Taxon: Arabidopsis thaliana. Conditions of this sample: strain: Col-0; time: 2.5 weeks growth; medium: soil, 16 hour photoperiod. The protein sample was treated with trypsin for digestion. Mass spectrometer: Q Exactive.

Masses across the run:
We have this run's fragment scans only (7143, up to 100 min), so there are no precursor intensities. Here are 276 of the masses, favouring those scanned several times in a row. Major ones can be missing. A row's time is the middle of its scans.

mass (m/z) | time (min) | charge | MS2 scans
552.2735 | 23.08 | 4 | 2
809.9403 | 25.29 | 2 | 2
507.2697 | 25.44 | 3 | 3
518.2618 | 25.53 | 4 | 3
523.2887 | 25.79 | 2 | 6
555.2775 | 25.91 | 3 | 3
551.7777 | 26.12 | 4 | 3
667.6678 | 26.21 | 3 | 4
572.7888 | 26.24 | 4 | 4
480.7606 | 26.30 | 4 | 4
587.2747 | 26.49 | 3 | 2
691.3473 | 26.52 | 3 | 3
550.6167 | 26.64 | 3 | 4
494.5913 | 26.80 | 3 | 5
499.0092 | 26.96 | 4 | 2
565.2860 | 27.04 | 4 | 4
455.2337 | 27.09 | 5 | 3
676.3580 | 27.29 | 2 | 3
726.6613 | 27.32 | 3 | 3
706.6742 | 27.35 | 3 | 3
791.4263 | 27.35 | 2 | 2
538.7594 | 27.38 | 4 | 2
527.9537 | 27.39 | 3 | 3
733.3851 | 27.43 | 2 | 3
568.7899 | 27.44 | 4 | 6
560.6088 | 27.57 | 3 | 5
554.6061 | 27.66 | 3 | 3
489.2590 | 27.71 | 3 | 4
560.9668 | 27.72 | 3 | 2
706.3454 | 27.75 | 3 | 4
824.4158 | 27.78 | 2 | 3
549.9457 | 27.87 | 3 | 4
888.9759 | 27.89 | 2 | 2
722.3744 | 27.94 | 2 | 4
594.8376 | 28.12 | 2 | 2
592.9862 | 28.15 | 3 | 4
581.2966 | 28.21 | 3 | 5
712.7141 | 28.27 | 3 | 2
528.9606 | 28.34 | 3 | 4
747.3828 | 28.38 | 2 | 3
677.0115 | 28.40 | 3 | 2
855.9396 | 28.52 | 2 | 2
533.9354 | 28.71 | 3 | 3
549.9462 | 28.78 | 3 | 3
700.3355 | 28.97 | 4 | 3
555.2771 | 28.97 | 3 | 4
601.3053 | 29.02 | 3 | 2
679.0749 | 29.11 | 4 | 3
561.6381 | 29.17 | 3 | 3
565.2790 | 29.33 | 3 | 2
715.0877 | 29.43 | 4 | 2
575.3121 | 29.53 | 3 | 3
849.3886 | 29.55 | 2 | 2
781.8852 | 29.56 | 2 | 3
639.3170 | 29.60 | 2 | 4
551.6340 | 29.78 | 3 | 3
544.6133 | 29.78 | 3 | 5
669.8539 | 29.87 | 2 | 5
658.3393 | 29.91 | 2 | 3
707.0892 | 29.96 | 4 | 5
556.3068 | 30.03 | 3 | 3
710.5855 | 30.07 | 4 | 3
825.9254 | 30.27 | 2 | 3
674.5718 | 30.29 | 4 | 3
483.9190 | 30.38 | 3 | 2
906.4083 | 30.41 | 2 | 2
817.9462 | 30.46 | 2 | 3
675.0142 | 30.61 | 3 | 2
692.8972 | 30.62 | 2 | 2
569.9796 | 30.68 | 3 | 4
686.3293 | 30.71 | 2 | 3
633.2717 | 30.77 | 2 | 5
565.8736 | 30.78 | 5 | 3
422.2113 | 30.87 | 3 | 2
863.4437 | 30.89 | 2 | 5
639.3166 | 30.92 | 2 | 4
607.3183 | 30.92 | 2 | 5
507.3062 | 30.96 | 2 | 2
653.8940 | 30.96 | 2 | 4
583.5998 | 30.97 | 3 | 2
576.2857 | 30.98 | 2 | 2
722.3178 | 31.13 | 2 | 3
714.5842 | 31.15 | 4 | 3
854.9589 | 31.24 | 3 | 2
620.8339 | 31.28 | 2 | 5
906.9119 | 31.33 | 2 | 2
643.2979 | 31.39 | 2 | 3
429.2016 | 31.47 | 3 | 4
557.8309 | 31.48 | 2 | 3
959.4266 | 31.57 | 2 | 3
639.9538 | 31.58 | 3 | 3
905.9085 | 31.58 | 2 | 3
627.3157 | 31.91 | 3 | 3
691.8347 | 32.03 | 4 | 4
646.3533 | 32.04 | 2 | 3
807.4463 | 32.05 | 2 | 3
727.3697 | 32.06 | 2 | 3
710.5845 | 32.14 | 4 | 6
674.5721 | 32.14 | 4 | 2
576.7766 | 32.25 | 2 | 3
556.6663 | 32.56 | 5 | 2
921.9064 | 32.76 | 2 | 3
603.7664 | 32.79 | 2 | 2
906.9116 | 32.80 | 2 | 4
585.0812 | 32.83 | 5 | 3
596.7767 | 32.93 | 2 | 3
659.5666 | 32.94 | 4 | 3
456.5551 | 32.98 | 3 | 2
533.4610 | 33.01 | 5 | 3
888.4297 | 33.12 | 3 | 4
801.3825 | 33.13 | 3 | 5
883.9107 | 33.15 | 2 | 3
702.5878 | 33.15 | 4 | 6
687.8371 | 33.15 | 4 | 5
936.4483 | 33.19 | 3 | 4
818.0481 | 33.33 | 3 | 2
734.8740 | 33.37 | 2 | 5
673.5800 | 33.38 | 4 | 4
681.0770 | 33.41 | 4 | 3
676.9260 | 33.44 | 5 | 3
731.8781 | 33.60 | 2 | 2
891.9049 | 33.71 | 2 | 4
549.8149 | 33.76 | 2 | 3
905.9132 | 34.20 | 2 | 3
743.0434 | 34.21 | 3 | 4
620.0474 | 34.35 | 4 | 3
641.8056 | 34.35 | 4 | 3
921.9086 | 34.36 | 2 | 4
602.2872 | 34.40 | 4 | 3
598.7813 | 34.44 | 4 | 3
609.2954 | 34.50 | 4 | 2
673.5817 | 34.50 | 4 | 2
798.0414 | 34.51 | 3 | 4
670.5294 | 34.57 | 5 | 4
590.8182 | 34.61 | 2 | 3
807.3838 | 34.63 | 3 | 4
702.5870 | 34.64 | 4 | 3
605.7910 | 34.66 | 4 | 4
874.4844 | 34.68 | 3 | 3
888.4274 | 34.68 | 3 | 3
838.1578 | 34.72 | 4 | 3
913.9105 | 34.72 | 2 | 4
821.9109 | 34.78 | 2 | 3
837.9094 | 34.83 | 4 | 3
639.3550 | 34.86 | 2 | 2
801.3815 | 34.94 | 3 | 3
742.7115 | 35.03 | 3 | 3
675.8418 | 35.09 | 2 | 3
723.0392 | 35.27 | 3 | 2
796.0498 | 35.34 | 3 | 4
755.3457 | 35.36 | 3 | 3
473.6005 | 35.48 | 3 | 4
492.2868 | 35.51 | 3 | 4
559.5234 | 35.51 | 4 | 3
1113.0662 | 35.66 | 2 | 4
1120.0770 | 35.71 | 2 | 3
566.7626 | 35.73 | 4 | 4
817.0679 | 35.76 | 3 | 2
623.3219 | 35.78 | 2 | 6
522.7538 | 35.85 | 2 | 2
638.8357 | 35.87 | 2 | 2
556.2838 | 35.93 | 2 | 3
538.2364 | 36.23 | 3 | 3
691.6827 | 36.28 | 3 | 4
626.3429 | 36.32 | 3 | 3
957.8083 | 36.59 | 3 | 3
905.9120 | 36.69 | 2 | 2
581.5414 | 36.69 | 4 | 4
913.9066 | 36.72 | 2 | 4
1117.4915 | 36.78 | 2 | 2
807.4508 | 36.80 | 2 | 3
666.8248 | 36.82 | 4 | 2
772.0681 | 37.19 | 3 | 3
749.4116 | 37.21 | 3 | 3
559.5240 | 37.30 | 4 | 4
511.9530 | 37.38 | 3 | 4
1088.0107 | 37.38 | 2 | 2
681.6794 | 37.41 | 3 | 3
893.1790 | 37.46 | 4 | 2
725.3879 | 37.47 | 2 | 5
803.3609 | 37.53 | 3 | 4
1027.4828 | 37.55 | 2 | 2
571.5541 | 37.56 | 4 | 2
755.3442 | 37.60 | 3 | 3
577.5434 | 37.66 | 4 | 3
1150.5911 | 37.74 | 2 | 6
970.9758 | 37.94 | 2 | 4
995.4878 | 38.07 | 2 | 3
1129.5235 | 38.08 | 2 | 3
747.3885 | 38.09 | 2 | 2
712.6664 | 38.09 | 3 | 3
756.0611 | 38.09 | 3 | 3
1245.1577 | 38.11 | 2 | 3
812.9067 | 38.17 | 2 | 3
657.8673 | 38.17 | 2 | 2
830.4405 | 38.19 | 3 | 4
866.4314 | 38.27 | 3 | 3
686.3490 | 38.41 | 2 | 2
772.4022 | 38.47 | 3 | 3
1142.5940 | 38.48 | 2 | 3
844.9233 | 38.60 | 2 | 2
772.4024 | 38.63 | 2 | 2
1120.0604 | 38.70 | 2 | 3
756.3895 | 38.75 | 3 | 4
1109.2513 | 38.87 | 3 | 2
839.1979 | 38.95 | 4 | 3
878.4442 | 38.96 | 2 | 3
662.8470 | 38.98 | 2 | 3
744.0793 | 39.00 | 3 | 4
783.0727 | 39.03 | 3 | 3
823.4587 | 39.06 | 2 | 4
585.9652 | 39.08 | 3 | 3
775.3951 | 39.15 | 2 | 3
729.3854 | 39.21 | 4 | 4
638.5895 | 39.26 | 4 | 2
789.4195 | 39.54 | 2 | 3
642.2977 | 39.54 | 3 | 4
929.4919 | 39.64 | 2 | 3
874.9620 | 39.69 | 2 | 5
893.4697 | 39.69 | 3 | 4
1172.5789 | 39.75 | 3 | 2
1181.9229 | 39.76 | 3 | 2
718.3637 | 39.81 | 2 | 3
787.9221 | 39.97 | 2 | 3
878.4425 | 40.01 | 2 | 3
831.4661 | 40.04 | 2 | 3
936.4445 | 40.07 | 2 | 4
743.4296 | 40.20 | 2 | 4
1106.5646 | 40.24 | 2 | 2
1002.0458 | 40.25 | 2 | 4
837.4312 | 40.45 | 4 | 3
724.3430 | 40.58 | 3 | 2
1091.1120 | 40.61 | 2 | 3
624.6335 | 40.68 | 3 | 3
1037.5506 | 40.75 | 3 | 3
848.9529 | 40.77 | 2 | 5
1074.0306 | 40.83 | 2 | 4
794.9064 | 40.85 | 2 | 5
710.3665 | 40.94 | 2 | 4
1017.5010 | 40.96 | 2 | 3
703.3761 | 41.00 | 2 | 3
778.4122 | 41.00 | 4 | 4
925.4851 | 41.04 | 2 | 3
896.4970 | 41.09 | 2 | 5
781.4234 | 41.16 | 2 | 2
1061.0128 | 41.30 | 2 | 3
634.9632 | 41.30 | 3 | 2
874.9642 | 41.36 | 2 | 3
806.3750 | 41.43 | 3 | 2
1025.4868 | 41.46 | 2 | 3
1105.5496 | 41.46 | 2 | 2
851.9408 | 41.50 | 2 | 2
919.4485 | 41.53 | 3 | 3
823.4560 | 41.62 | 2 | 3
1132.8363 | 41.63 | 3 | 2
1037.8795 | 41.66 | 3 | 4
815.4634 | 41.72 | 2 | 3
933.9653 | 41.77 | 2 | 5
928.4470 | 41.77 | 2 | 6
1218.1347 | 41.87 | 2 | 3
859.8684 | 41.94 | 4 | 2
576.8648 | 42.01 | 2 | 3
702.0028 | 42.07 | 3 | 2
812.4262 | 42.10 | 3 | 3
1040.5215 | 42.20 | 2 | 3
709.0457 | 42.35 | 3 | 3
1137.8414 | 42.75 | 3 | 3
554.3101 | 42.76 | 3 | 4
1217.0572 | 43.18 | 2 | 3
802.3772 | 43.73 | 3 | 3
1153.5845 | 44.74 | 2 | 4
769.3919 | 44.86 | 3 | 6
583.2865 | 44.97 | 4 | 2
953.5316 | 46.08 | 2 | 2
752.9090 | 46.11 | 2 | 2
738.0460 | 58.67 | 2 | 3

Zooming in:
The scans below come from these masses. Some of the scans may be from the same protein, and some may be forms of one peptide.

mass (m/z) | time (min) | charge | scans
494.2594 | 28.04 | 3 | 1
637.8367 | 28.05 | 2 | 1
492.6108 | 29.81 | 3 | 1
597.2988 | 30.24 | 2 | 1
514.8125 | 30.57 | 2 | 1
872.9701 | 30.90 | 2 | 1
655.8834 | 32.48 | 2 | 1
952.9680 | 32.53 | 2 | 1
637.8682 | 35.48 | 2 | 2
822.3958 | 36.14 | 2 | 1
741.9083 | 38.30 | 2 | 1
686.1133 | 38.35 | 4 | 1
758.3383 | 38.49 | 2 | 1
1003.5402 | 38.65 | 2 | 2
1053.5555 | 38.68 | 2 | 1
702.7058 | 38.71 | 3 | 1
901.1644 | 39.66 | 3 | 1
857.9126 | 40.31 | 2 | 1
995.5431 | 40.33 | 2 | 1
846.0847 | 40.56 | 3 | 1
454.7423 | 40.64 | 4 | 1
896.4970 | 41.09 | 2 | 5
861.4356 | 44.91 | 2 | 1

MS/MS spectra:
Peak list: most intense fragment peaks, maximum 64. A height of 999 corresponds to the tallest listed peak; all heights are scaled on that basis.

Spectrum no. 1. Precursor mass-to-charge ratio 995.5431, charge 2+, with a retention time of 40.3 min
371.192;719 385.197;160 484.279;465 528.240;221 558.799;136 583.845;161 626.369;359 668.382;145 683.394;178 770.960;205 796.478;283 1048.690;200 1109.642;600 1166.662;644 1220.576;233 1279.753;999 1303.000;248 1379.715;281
Top candidate: AVEAIKPGMVLGLGTGSTAAF
P(correct): 0.80
Next best: none
Protein: Probable ribose-5-phosphate isomerase 3, chloroplastic (RPI3, Q9S726), if the peptide is right
Peak annotations: b4 371.192 | b5 484.279 | b12 2+ 583.845 | b11 1109.642 | b12 1166.662 | b13 1279.753

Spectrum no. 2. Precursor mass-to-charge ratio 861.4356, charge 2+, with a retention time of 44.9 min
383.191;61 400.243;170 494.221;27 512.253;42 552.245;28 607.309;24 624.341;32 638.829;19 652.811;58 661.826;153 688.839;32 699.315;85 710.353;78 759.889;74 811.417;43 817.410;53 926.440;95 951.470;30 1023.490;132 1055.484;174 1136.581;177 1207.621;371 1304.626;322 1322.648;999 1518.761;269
Top candidate: GPIENLFDHIADPVAN
P(correct): 0.50
Next best: GPIENLFDHLADPVAN, 0.50
Protein: Chlorophyll a-b binding protein 2.4, chloroplastic (LHCB2.4, Q9XF87) (or a close relative)
Peak annotations (top candidate): y4-NH3 383.191 | b9 2+ 512.253 | b6-NH3 607.309 | b6 624.341 | b12 2+ 661.826 | b13 2+ 710.353 | b14 2+ 759.889 | b9 1023.490 | b10 1136.581 | b11 1207.621 | b12-H2O 1304.626 | b12 1322.648 | b14 1518.761

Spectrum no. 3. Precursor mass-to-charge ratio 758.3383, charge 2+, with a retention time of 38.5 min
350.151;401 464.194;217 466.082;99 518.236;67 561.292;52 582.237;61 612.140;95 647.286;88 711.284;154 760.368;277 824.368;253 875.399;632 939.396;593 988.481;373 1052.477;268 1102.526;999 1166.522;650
Top candidate: YWNIDLEEM(+15.99)MR
P(correct): 0.50
Next best: YWNIDLEEMM(+15.99)R, 0.45
Protein: Small ribosomal subunit protein uS2c (rps2, P56797)
Peak annotations (top candidate): b2 350.151 | b3 464.194 | y4 582.237 | y5-CH4SO 647.286 | y5 711.284 | y6-CH4SO 760.368 | y6 824.368 | y7-CH4SO 875.399 | y7 939.396 | y8-CH4SO 988.481 | y8 1052.477 | y9-CH4SO 1102.526 | y9 1166.522

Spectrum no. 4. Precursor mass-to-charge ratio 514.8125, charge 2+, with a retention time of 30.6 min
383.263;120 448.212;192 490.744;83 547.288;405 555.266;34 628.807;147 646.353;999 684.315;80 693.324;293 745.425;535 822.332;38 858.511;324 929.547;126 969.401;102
Top candidate: VALVVVTGDR
P(correct): 0.99
Next best: none
Protein: ATP synthase gamma chain 1, chloroplastic (ATPC1, Q01908)
Peak annotations: b4 383.263 | y4 448.212 | y5 547.288 | y6 646.353 | y7 745.425 | y8 858.511 | y9 929.547

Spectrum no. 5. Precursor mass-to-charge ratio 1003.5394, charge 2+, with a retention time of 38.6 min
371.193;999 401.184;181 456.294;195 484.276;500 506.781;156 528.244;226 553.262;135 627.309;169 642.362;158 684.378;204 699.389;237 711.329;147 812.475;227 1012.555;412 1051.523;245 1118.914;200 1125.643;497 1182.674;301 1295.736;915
Top candidate: AVEAIKP(+15.99)GMVLGLGTGSTAAF
P(correct): 0.60
Next best: AVEAIKPGM(+15.99)VLGLGTGSTAAF, 0.25
Protein: Probable ribose-5-phosphate isomerase 3, chloroplastic (RPI3, Q9S726)
Peak annotations (top candidate): b4 371.193 | internal P(+15.99)GMV 401.184 | b5 484.276 | b10 2+ 506.781 | y6 553.262 | y8 711.329 | b10 1012.555 | b11 1125.643 | b12 1182.674 | b13 1295.736

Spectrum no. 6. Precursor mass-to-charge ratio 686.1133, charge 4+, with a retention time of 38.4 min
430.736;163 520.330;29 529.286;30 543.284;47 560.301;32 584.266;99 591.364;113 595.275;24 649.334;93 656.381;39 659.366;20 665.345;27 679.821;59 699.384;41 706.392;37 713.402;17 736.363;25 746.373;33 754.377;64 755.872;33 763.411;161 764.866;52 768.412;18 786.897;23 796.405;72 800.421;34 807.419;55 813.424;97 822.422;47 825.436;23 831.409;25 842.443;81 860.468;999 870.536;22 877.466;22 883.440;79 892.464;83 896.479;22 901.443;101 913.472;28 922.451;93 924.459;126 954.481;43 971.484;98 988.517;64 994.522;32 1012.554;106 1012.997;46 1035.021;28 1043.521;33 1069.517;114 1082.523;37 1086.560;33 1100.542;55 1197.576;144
Top candidate: AVEAIKP(+15.99)GMVLGLGTGSTAAFAVDQIGK + an aluminium ion in place of three protons (+23.958 Da) (site open)
P(correct): 0.25
Next best: AVEAIKPGM(+15.99)VLGLGTGSTAAFAVDQIGK with an aluminium ion in place of three protons (+23.958 Da) (unlocalised), 0.10
Protein: Probable ribose-5-phosphate isomerase 3, chloroplastic (RPI3, Q9S726), if the peptide is right
Peak annotations (top candidate): y5 584.266 | y7-H2O 736.363 | y7 754.377 | y8-H2O 883.440 | y8 901.443 | b9 913.472 | y9-H2O 954.481 | y20-H2O 2+ 971.484 | b21 2+ 994.522 | b10 1012.554 | y10 1043.521

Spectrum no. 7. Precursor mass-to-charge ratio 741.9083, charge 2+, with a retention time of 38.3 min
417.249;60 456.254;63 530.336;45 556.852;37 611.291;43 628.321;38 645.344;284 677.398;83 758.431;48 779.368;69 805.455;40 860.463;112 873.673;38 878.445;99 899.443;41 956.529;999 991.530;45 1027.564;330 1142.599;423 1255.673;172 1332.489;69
Top candidate: LNIDAPTIPMELR
P(correct): 0.99
Next best: none
Protein: Photosystem I assembly factor PSA3, chloroplastic (PSA3, Q9M3C6)
Peak annotations: y3 417.249 | b4 456.254 | y5-NH3 628.321 | y5 645.344 | y6 758.431 | y8 956.529 | y9 1027.564 | y10 1142.599 | y11 1255.673

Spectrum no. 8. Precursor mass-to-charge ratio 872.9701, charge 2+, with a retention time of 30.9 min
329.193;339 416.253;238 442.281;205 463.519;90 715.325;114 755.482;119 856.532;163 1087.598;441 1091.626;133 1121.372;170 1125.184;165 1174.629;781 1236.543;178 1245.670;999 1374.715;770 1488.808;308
Top candidate: EKLEASGC(+71.04)TLTVLPGR
P(correct): 0.75
Next best: none
Protein: Large ribosomal subunit protein uL15c (RPL15, P25873), if the peptide is right
Peak annotations: y3 329.193 | y4 442.281 | y7 755.482 | y8 856.532 | y10 1087.598 | y11 1174.629 | y12 1245.670 | y13 1374.715

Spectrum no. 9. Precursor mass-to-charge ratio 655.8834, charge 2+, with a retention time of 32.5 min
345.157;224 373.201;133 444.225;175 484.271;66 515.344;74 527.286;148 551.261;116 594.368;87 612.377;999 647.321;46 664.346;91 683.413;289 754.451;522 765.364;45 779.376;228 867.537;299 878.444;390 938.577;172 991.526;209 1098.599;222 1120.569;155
Top candidate: VIC(+57.02)AIAAPPALSK
P(correct): 0.99
Next best: none
Protein: Uracil phosphoribosyltransferase, chloroplastic (UPP, Q9M336)
Peak annotations: b4 444.225 | y6-H2O 594.368 | y6 612.377 | y7 683.413 | y8 754.451 | y9 867.537 | y10 938.577 | y11 1098.599

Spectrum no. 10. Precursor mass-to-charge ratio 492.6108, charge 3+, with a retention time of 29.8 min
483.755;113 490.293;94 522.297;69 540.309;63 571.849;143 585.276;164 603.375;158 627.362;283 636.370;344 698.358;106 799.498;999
Top candidate: GFENTKPVLETIK
P(correct): 0.90
Next best: none
Protein: Dienelactone hydrolase domain-containing protein (At3g23600, A0A654FBX6)
Peak annotations: y4 490.293 | internal PVLET 540.309 | y10 2+ 571.849 | y5 603.375 | y11-H2O 2+ 627.362 | y11 2+ 636.370 | y7 799.498

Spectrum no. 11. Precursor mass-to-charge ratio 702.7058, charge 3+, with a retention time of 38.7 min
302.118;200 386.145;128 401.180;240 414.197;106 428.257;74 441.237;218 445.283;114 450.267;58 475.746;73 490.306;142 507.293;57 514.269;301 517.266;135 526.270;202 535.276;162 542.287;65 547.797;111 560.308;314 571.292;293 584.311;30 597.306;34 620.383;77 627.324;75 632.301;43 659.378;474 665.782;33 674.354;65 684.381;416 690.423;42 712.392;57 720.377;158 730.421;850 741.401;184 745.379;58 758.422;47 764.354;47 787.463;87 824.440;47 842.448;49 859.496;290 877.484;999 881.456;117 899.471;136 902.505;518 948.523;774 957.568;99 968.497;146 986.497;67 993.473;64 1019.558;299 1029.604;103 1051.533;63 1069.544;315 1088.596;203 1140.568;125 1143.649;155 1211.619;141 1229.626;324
Top candidate: P(+15.99)GMVLGLGTGSTAAFAVDQIGK
P(correct): 0.70
Next best: PGM(+15.99)VLGLGTGSTAAFAVDQIGK, 0.30
Protein: Probable ribose-5-phosphate isomerase 3, chloroplastic (RPI3, Q9S726)
Peak annotations (top candidate): b3 302.118 | y4-NH3 428.257 | y4 445.283 | b5 514.269 | y5-H2O 542.287 | y5 560.308 | b6 571.292 | y6 659.378 | y14-H2O 2+ 674.354 | b7 684.381 | y7-H2O 712.392 | y7 730.421 | b8 741.401 | b9-H2O 824.440 | b9 842.448 | y8 877.484 | b10-H2O 881.456 | b10 899.471 | y9 948.523 | b11-H2O 968.497 | b11 986.497 | y10 1019.558 | b12-H2O 1069.544 | b13-H2O 1140.568 | b14-H2O 1211.619 | b14 1229.626

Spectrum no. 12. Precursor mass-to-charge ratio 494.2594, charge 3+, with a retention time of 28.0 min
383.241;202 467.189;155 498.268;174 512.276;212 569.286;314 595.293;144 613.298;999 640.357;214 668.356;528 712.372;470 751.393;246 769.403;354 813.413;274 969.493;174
Top candidate: GFGHIGVTVDDVHK
P(correct): 0.99
Next best: none
Protein: Lactoylglutathione lyase (At1g08110, Q8H0V3)
Peak annotations: y3 383.241 | internal DDVH 467.189 | y4 498.268 | b6 569.286 | y5-H2O 595.293 | y5 613.298 | a7 640.357 | b7 668.356 | y6 712.372 | b8-H2O 751.393 | b8 769.403 | y7 813.413

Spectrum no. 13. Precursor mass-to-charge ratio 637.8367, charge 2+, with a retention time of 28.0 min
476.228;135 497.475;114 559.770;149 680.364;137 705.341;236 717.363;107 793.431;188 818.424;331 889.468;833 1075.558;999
Top candidate: AQSVALSQDDLK
P(correct): 0.90
Next best: none
Protein: Probable ribose-5-phosphate isomerase 3, chloroplastic (RPI3, Q9S726)
Peak annotations: y6 705.341 | y7 818.424 | y8 889.468 | y10 1075.558

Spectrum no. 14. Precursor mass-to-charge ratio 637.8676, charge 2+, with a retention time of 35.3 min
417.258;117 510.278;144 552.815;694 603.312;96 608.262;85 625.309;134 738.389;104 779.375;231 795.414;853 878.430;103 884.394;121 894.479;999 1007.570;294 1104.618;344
Top candidate: GIPLVGLDTHPR
P(correct): 0.99
Next best: none
Protein: Probable ribose-5-phosphate isomerase 3, chloroplastic (RPI3, Q9S726)
Peak annotations: y4 510.278 | y10 2+ 552.815 | y5 625.309 | y6 738.389 | y7 795.414 | y8 894.479 | y9 1007.570 | y10 1104.618

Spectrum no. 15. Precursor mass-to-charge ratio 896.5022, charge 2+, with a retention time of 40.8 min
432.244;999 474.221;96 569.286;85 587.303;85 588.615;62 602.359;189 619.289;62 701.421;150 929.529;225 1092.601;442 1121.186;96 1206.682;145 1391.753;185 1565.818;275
Top candidate: LLSSGELYDIVGIPTSK
P(correct): 0.90
Next best: none
Protein: Probable ribose-5-phosphate isomerase 3, chloroplastic (RPI3, Q9S726)
Peak annotations: y4 432.244 | b6-H2O 569.286 | b6 587.303 | y6 602.359 | y7 701.421 | y9 929.529 | y10 1092.601 | y13 1391.753 | y15 1565.818

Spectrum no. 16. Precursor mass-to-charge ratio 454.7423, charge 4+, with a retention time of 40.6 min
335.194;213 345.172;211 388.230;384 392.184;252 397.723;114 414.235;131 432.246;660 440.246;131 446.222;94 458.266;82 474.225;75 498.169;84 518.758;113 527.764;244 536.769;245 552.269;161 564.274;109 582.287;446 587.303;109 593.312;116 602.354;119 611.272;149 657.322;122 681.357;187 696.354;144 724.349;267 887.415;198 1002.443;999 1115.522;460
Top candidate: LLSSGELYDIVGIPTSK + an aluminium ion in place of three protons (+23.958 Da) (site open)
P(correct): 0.90
Next best: none
Protein: Probable ribose-5-phosphate isomerase 3, chloroplastic (RPI3, Q9S726)
Peak annotations: y3 335.194 | internal LYD 392.184 | y4-H2O 414.235 | y4 432.246 | b5 458.266 | y6 602.354 | b6 611.272 | a7 696.354 | b7 724.349 | b8 887.415 | b9 1002.443 | b10 1115.522

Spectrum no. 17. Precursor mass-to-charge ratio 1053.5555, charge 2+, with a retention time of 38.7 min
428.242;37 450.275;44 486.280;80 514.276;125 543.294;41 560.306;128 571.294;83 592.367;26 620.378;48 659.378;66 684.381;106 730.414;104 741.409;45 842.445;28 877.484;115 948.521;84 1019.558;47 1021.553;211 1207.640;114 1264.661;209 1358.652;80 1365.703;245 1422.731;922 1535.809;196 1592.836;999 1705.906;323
Top candidate: P(+15.99)GMVLGLGTGSTAAFAVDQIGK
P(correct): 0.70
Next best: PGM(+15.99)VLGLGTGSTAAFAVDQIGK, 0.30
Protein: Probable ribose-5-phosphate isomerase 3, chloroplastic (RPI3, Q9S726)
Peak annotations (top candidate): a5 486.280 | b5 514.276 | y5 560.306 | b6 571.294 | y6 659.378 | b7 684.381 | y7 730.414 | b8 741.409 | b9 842.445 | y8 877.484 | y9 948.521 | y10 1019.558 | y12 1207.640 | y13 1264.661 | y14 1365.703 | y15 1422.731 | y16 1535.809 | y17 1592.836 | y18 1705.906

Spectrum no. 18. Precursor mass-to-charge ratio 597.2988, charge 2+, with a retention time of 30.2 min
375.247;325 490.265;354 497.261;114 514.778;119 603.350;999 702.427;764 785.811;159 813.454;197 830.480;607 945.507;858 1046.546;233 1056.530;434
Top candidate: M(+15.99)TDQVLDSIR
P(correct): 0.99
Next best: none
Protein: Peptide deformylase 1B, chloroplastic/mitochondrial (PDF1B, Q9FUZ2)
Peak annotations: y4 490.265 | y9-H2O 2+ 514.778 | y5 603.350 | y7-NH3 813.454 | y7 830.480 | y8 945.507 | y9 1046.546

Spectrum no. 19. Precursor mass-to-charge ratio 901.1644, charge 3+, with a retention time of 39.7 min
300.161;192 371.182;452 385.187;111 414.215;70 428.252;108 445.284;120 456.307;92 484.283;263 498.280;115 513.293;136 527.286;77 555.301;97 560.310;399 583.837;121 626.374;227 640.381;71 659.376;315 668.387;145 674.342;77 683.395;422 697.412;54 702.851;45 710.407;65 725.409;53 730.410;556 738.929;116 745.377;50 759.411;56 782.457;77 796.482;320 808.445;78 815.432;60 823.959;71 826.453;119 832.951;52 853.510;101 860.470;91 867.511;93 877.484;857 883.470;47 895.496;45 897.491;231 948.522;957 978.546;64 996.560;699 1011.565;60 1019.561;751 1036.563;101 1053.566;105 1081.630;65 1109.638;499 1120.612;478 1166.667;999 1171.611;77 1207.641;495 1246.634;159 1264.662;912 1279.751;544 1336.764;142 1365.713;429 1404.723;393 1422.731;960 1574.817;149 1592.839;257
Top candidate: AVEAIKPGMVLGLGTGSTAAFAVDQIGK
P(correct): 0.99
Next best: none
Protein: Probable ribose-5-phosphate isomerase 3, chloroplastic (RPI3, Q9S726)
Peak annotations: b3 300.161 | y4-NH3 428.252 | y4 445.284 | b5 484.283 | internal PGMVL 498.280 | internal PGMVLG 555.301 | y5 560.310 | b12 2+ 583.837 | b13 2+ 640.381 | y6 659.376 | b15-H2O 2+ 710.407 | y7 730.410 | b16-H2O 2+ 738.929 | y16-H2O 2+ 759.411 | y8 877.484 | precursor-NH3 3+ 895.496 | b9 897.491 | y9 948.522 | b10-H2O 978.546 | b10 996.560 | y10 1019.561 | y22-H2O 2+ 1036.563 | b11 1109.638 | y11 1120.612 | b12 1166.667 | y12 1207.641 | y13 1264.662 | b13 1279.751 | b14 1336.764 | y14 1365.713 | y15-H2O 1404.723 | y15 1422.731 | y17-H2O 1574.817 | y17 1592.839

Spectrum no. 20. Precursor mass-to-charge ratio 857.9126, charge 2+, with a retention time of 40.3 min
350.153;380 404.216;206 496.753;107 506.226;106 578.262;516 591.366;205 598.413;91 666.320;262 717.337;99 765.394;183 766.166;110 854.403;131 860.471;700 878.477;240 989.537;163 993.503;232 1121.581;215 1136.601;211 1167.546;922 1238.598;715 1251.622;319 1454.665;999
Top candidate: FLSEAC(+71.04)DLVFDAASR
P(correct): 0.90
Next best: none
Protein: Small ribosomal subunit protein uS2c (rps2, P56797)
Peak annotations: y6 666.320 | y7 765.394 | y8-H2O 860.471 | y8 878.477 | y9 993.503 | y10 1167.546 | y11 1238.598 | y13 1454.665

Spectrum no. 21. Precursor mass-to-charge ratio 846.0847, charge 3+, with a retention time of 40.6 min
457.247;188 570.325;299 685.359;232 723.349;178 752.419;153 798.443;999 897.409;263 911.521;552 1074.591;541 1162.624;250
Top candidate: VDGDGKPYVTDNSNYIIDLYFK
P(correct): 0.90
Next best: none
Protein: Probable ribose-5-phosphate isomerase 3, chloroplastic (RPI3, Q9S726)
Peak annotations: y3 457.247 | y4 570.325 | y5 685.359 | y6 798.443 | y7 911.521 | y8 1074.591

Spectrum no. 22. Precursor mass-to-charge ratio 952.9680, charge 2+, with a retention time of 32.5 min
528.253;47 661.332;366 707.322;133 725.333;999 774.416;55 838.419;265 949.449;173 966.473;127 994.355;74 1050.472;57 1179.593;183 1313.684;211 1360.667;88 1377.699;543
Top candidate: NIADNPTNVQLP(+15.99)GMYNK
P(correct): 0.60
Next best: NIADNPTNVQLPGM(+15.99)YNK, 0.30
Protein: Ribulose bisphosphate carboxylase/oxygenase activase, chloroplastic (RCA, P10896)
Peak annotations (top candidate): y6 725.333 | y7 838.419 | y8-NH3 949.449 | y8 966.473 | y10 1179.593 | y12-NH3 1360.667 | y12 1377.699

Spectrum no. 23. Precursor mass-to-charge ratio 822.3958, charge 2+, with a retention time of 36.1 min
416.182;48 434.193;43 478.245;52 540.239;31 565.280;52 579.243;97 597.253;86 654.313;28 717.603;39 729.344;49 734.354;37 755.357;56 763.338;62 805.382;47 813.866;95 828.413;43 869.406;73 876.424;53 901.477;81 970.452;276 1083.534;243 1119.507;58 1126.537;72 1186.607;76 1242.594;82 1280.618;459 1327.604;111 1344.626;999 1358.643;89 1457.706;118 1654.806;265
Top candidate: WLGGM(+15.99)LTNW(+3.99)STTEK
P(correct): 0.90
Next best: none
Protein: Small ribosomal subunit protein uS2c (rps2, P56797)
Peak annotations: y4 478.245 | y5 565.280 | y13 2+ 729.344 | y6 755.357 | precursor-NH3 2+ 813.866 | y7 869.406 | y8 970.452 | y9 1083.534 | y12-CH4SO 1280.618 | y12-NH3 1327.604 | y12 1344.626 | y13 1457.706

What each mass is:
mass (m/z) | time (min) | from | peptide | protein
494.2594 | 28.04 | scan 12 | GFGHIGVTVDDVHK | At1g08110
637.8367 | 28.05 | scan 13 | AQSVALSQDDLK | RPI3
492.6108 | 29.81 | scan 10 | GFENTKPVLETIK | Dienelactone hydrolase domain-containing protein (A0A654FBX6)
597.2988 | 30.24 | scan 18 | M(+15.99)TDQVLDSIR | PDF1B
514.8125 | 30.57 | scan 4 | VALVVVTGDR | ATPC1
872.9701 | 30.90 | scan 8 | EKLEASGC(+71.04)TLTVLPGR (uncertain) | RPL15, if the peptide is right
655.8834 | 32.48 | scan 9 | VIC(+57.02)AIAAPPALSK | UPP
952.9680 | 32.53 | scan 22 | NIADNPTNVQLP(+15.99)GMYNK (site uncertain) | RCA
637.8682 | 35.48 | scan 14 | GIPLVGLDTHPR | RPI3
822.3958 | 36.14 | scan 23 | WLGGM(+15.99)LTNW(+3.99)STTEK | rps2
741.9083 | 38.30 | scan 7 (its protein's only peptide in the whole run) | LNIDAPTIPMELR | PSA3 (rests on one peptide)
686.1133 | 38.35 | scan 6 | AVEAIKP(+15.99)GMVLGLGTGSTAAFAVDQIGK with an aluminium ion in place of three protons (+23.958 Da) (unlocalised) (only a guess) | RPI3, if the peptide is right
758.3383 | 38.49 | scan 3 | YWNIDLEEM(+15.99)MR (site uncertain) | rps2
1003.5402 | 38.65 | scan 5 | AVEAIKP(+15.99)GMVLGLGTGSTAAF (site uncertain) | RPI3
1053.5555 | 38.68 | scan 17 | P(+15.99)GMVLGLGTGSTAAFAVDQIGK (site uncertain) | RPI3
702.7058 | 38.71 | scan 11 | P(+15.99)GMVLGLGTGSTAAFAVDQIGK (site uncertain) | RPI3
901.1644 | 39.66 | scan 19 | AVEAIKPGMVLGLGTGSTAAFAVDQIGK | RPI3
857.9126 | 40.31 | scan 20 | FLSEAC(+71.04)DLVFDAASR | rps2
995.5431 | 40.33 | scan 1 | AVEAIKPGMVLGLGTGSTAAF (uncertain) | RPI3, if the peptide is right
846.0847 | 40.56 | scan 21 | VDGDGKPYVTDNSNYIIDLYFK | RPI3
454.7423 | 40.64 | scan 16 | LLSSGELYDIVGIPTSK and an aluminium ion in place of three protons (+23.958 Da), position not fixed by the fragments | RPI3
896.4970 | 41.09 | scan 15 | LLSSGELYDIVGIPTSK | RPI3
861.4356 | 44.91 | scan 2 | GPIENLFDHIADPVAN (I or L uncertain) | LHCB2.4 (or a close relative)

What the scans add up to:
- Scans 3, 20 and 23: 3 peptides of Small ribosomal subunit protein uS2c (rps2, P56797). These scans cover residues 5-15, 53-67 and 100-113 of its 236 residues.
- Scans 5, 11, 13, 14, 15, 16, 17, 19 and 21: 7 peptides of Probable ribose-5-phosphate isomerase 3, chloroplastic (RPI3, Q9S726). These scans cover residues 38-49, 56-100, 110-121 and 210-231 of its 276 residues. Scans 1 and 6 may belong here too.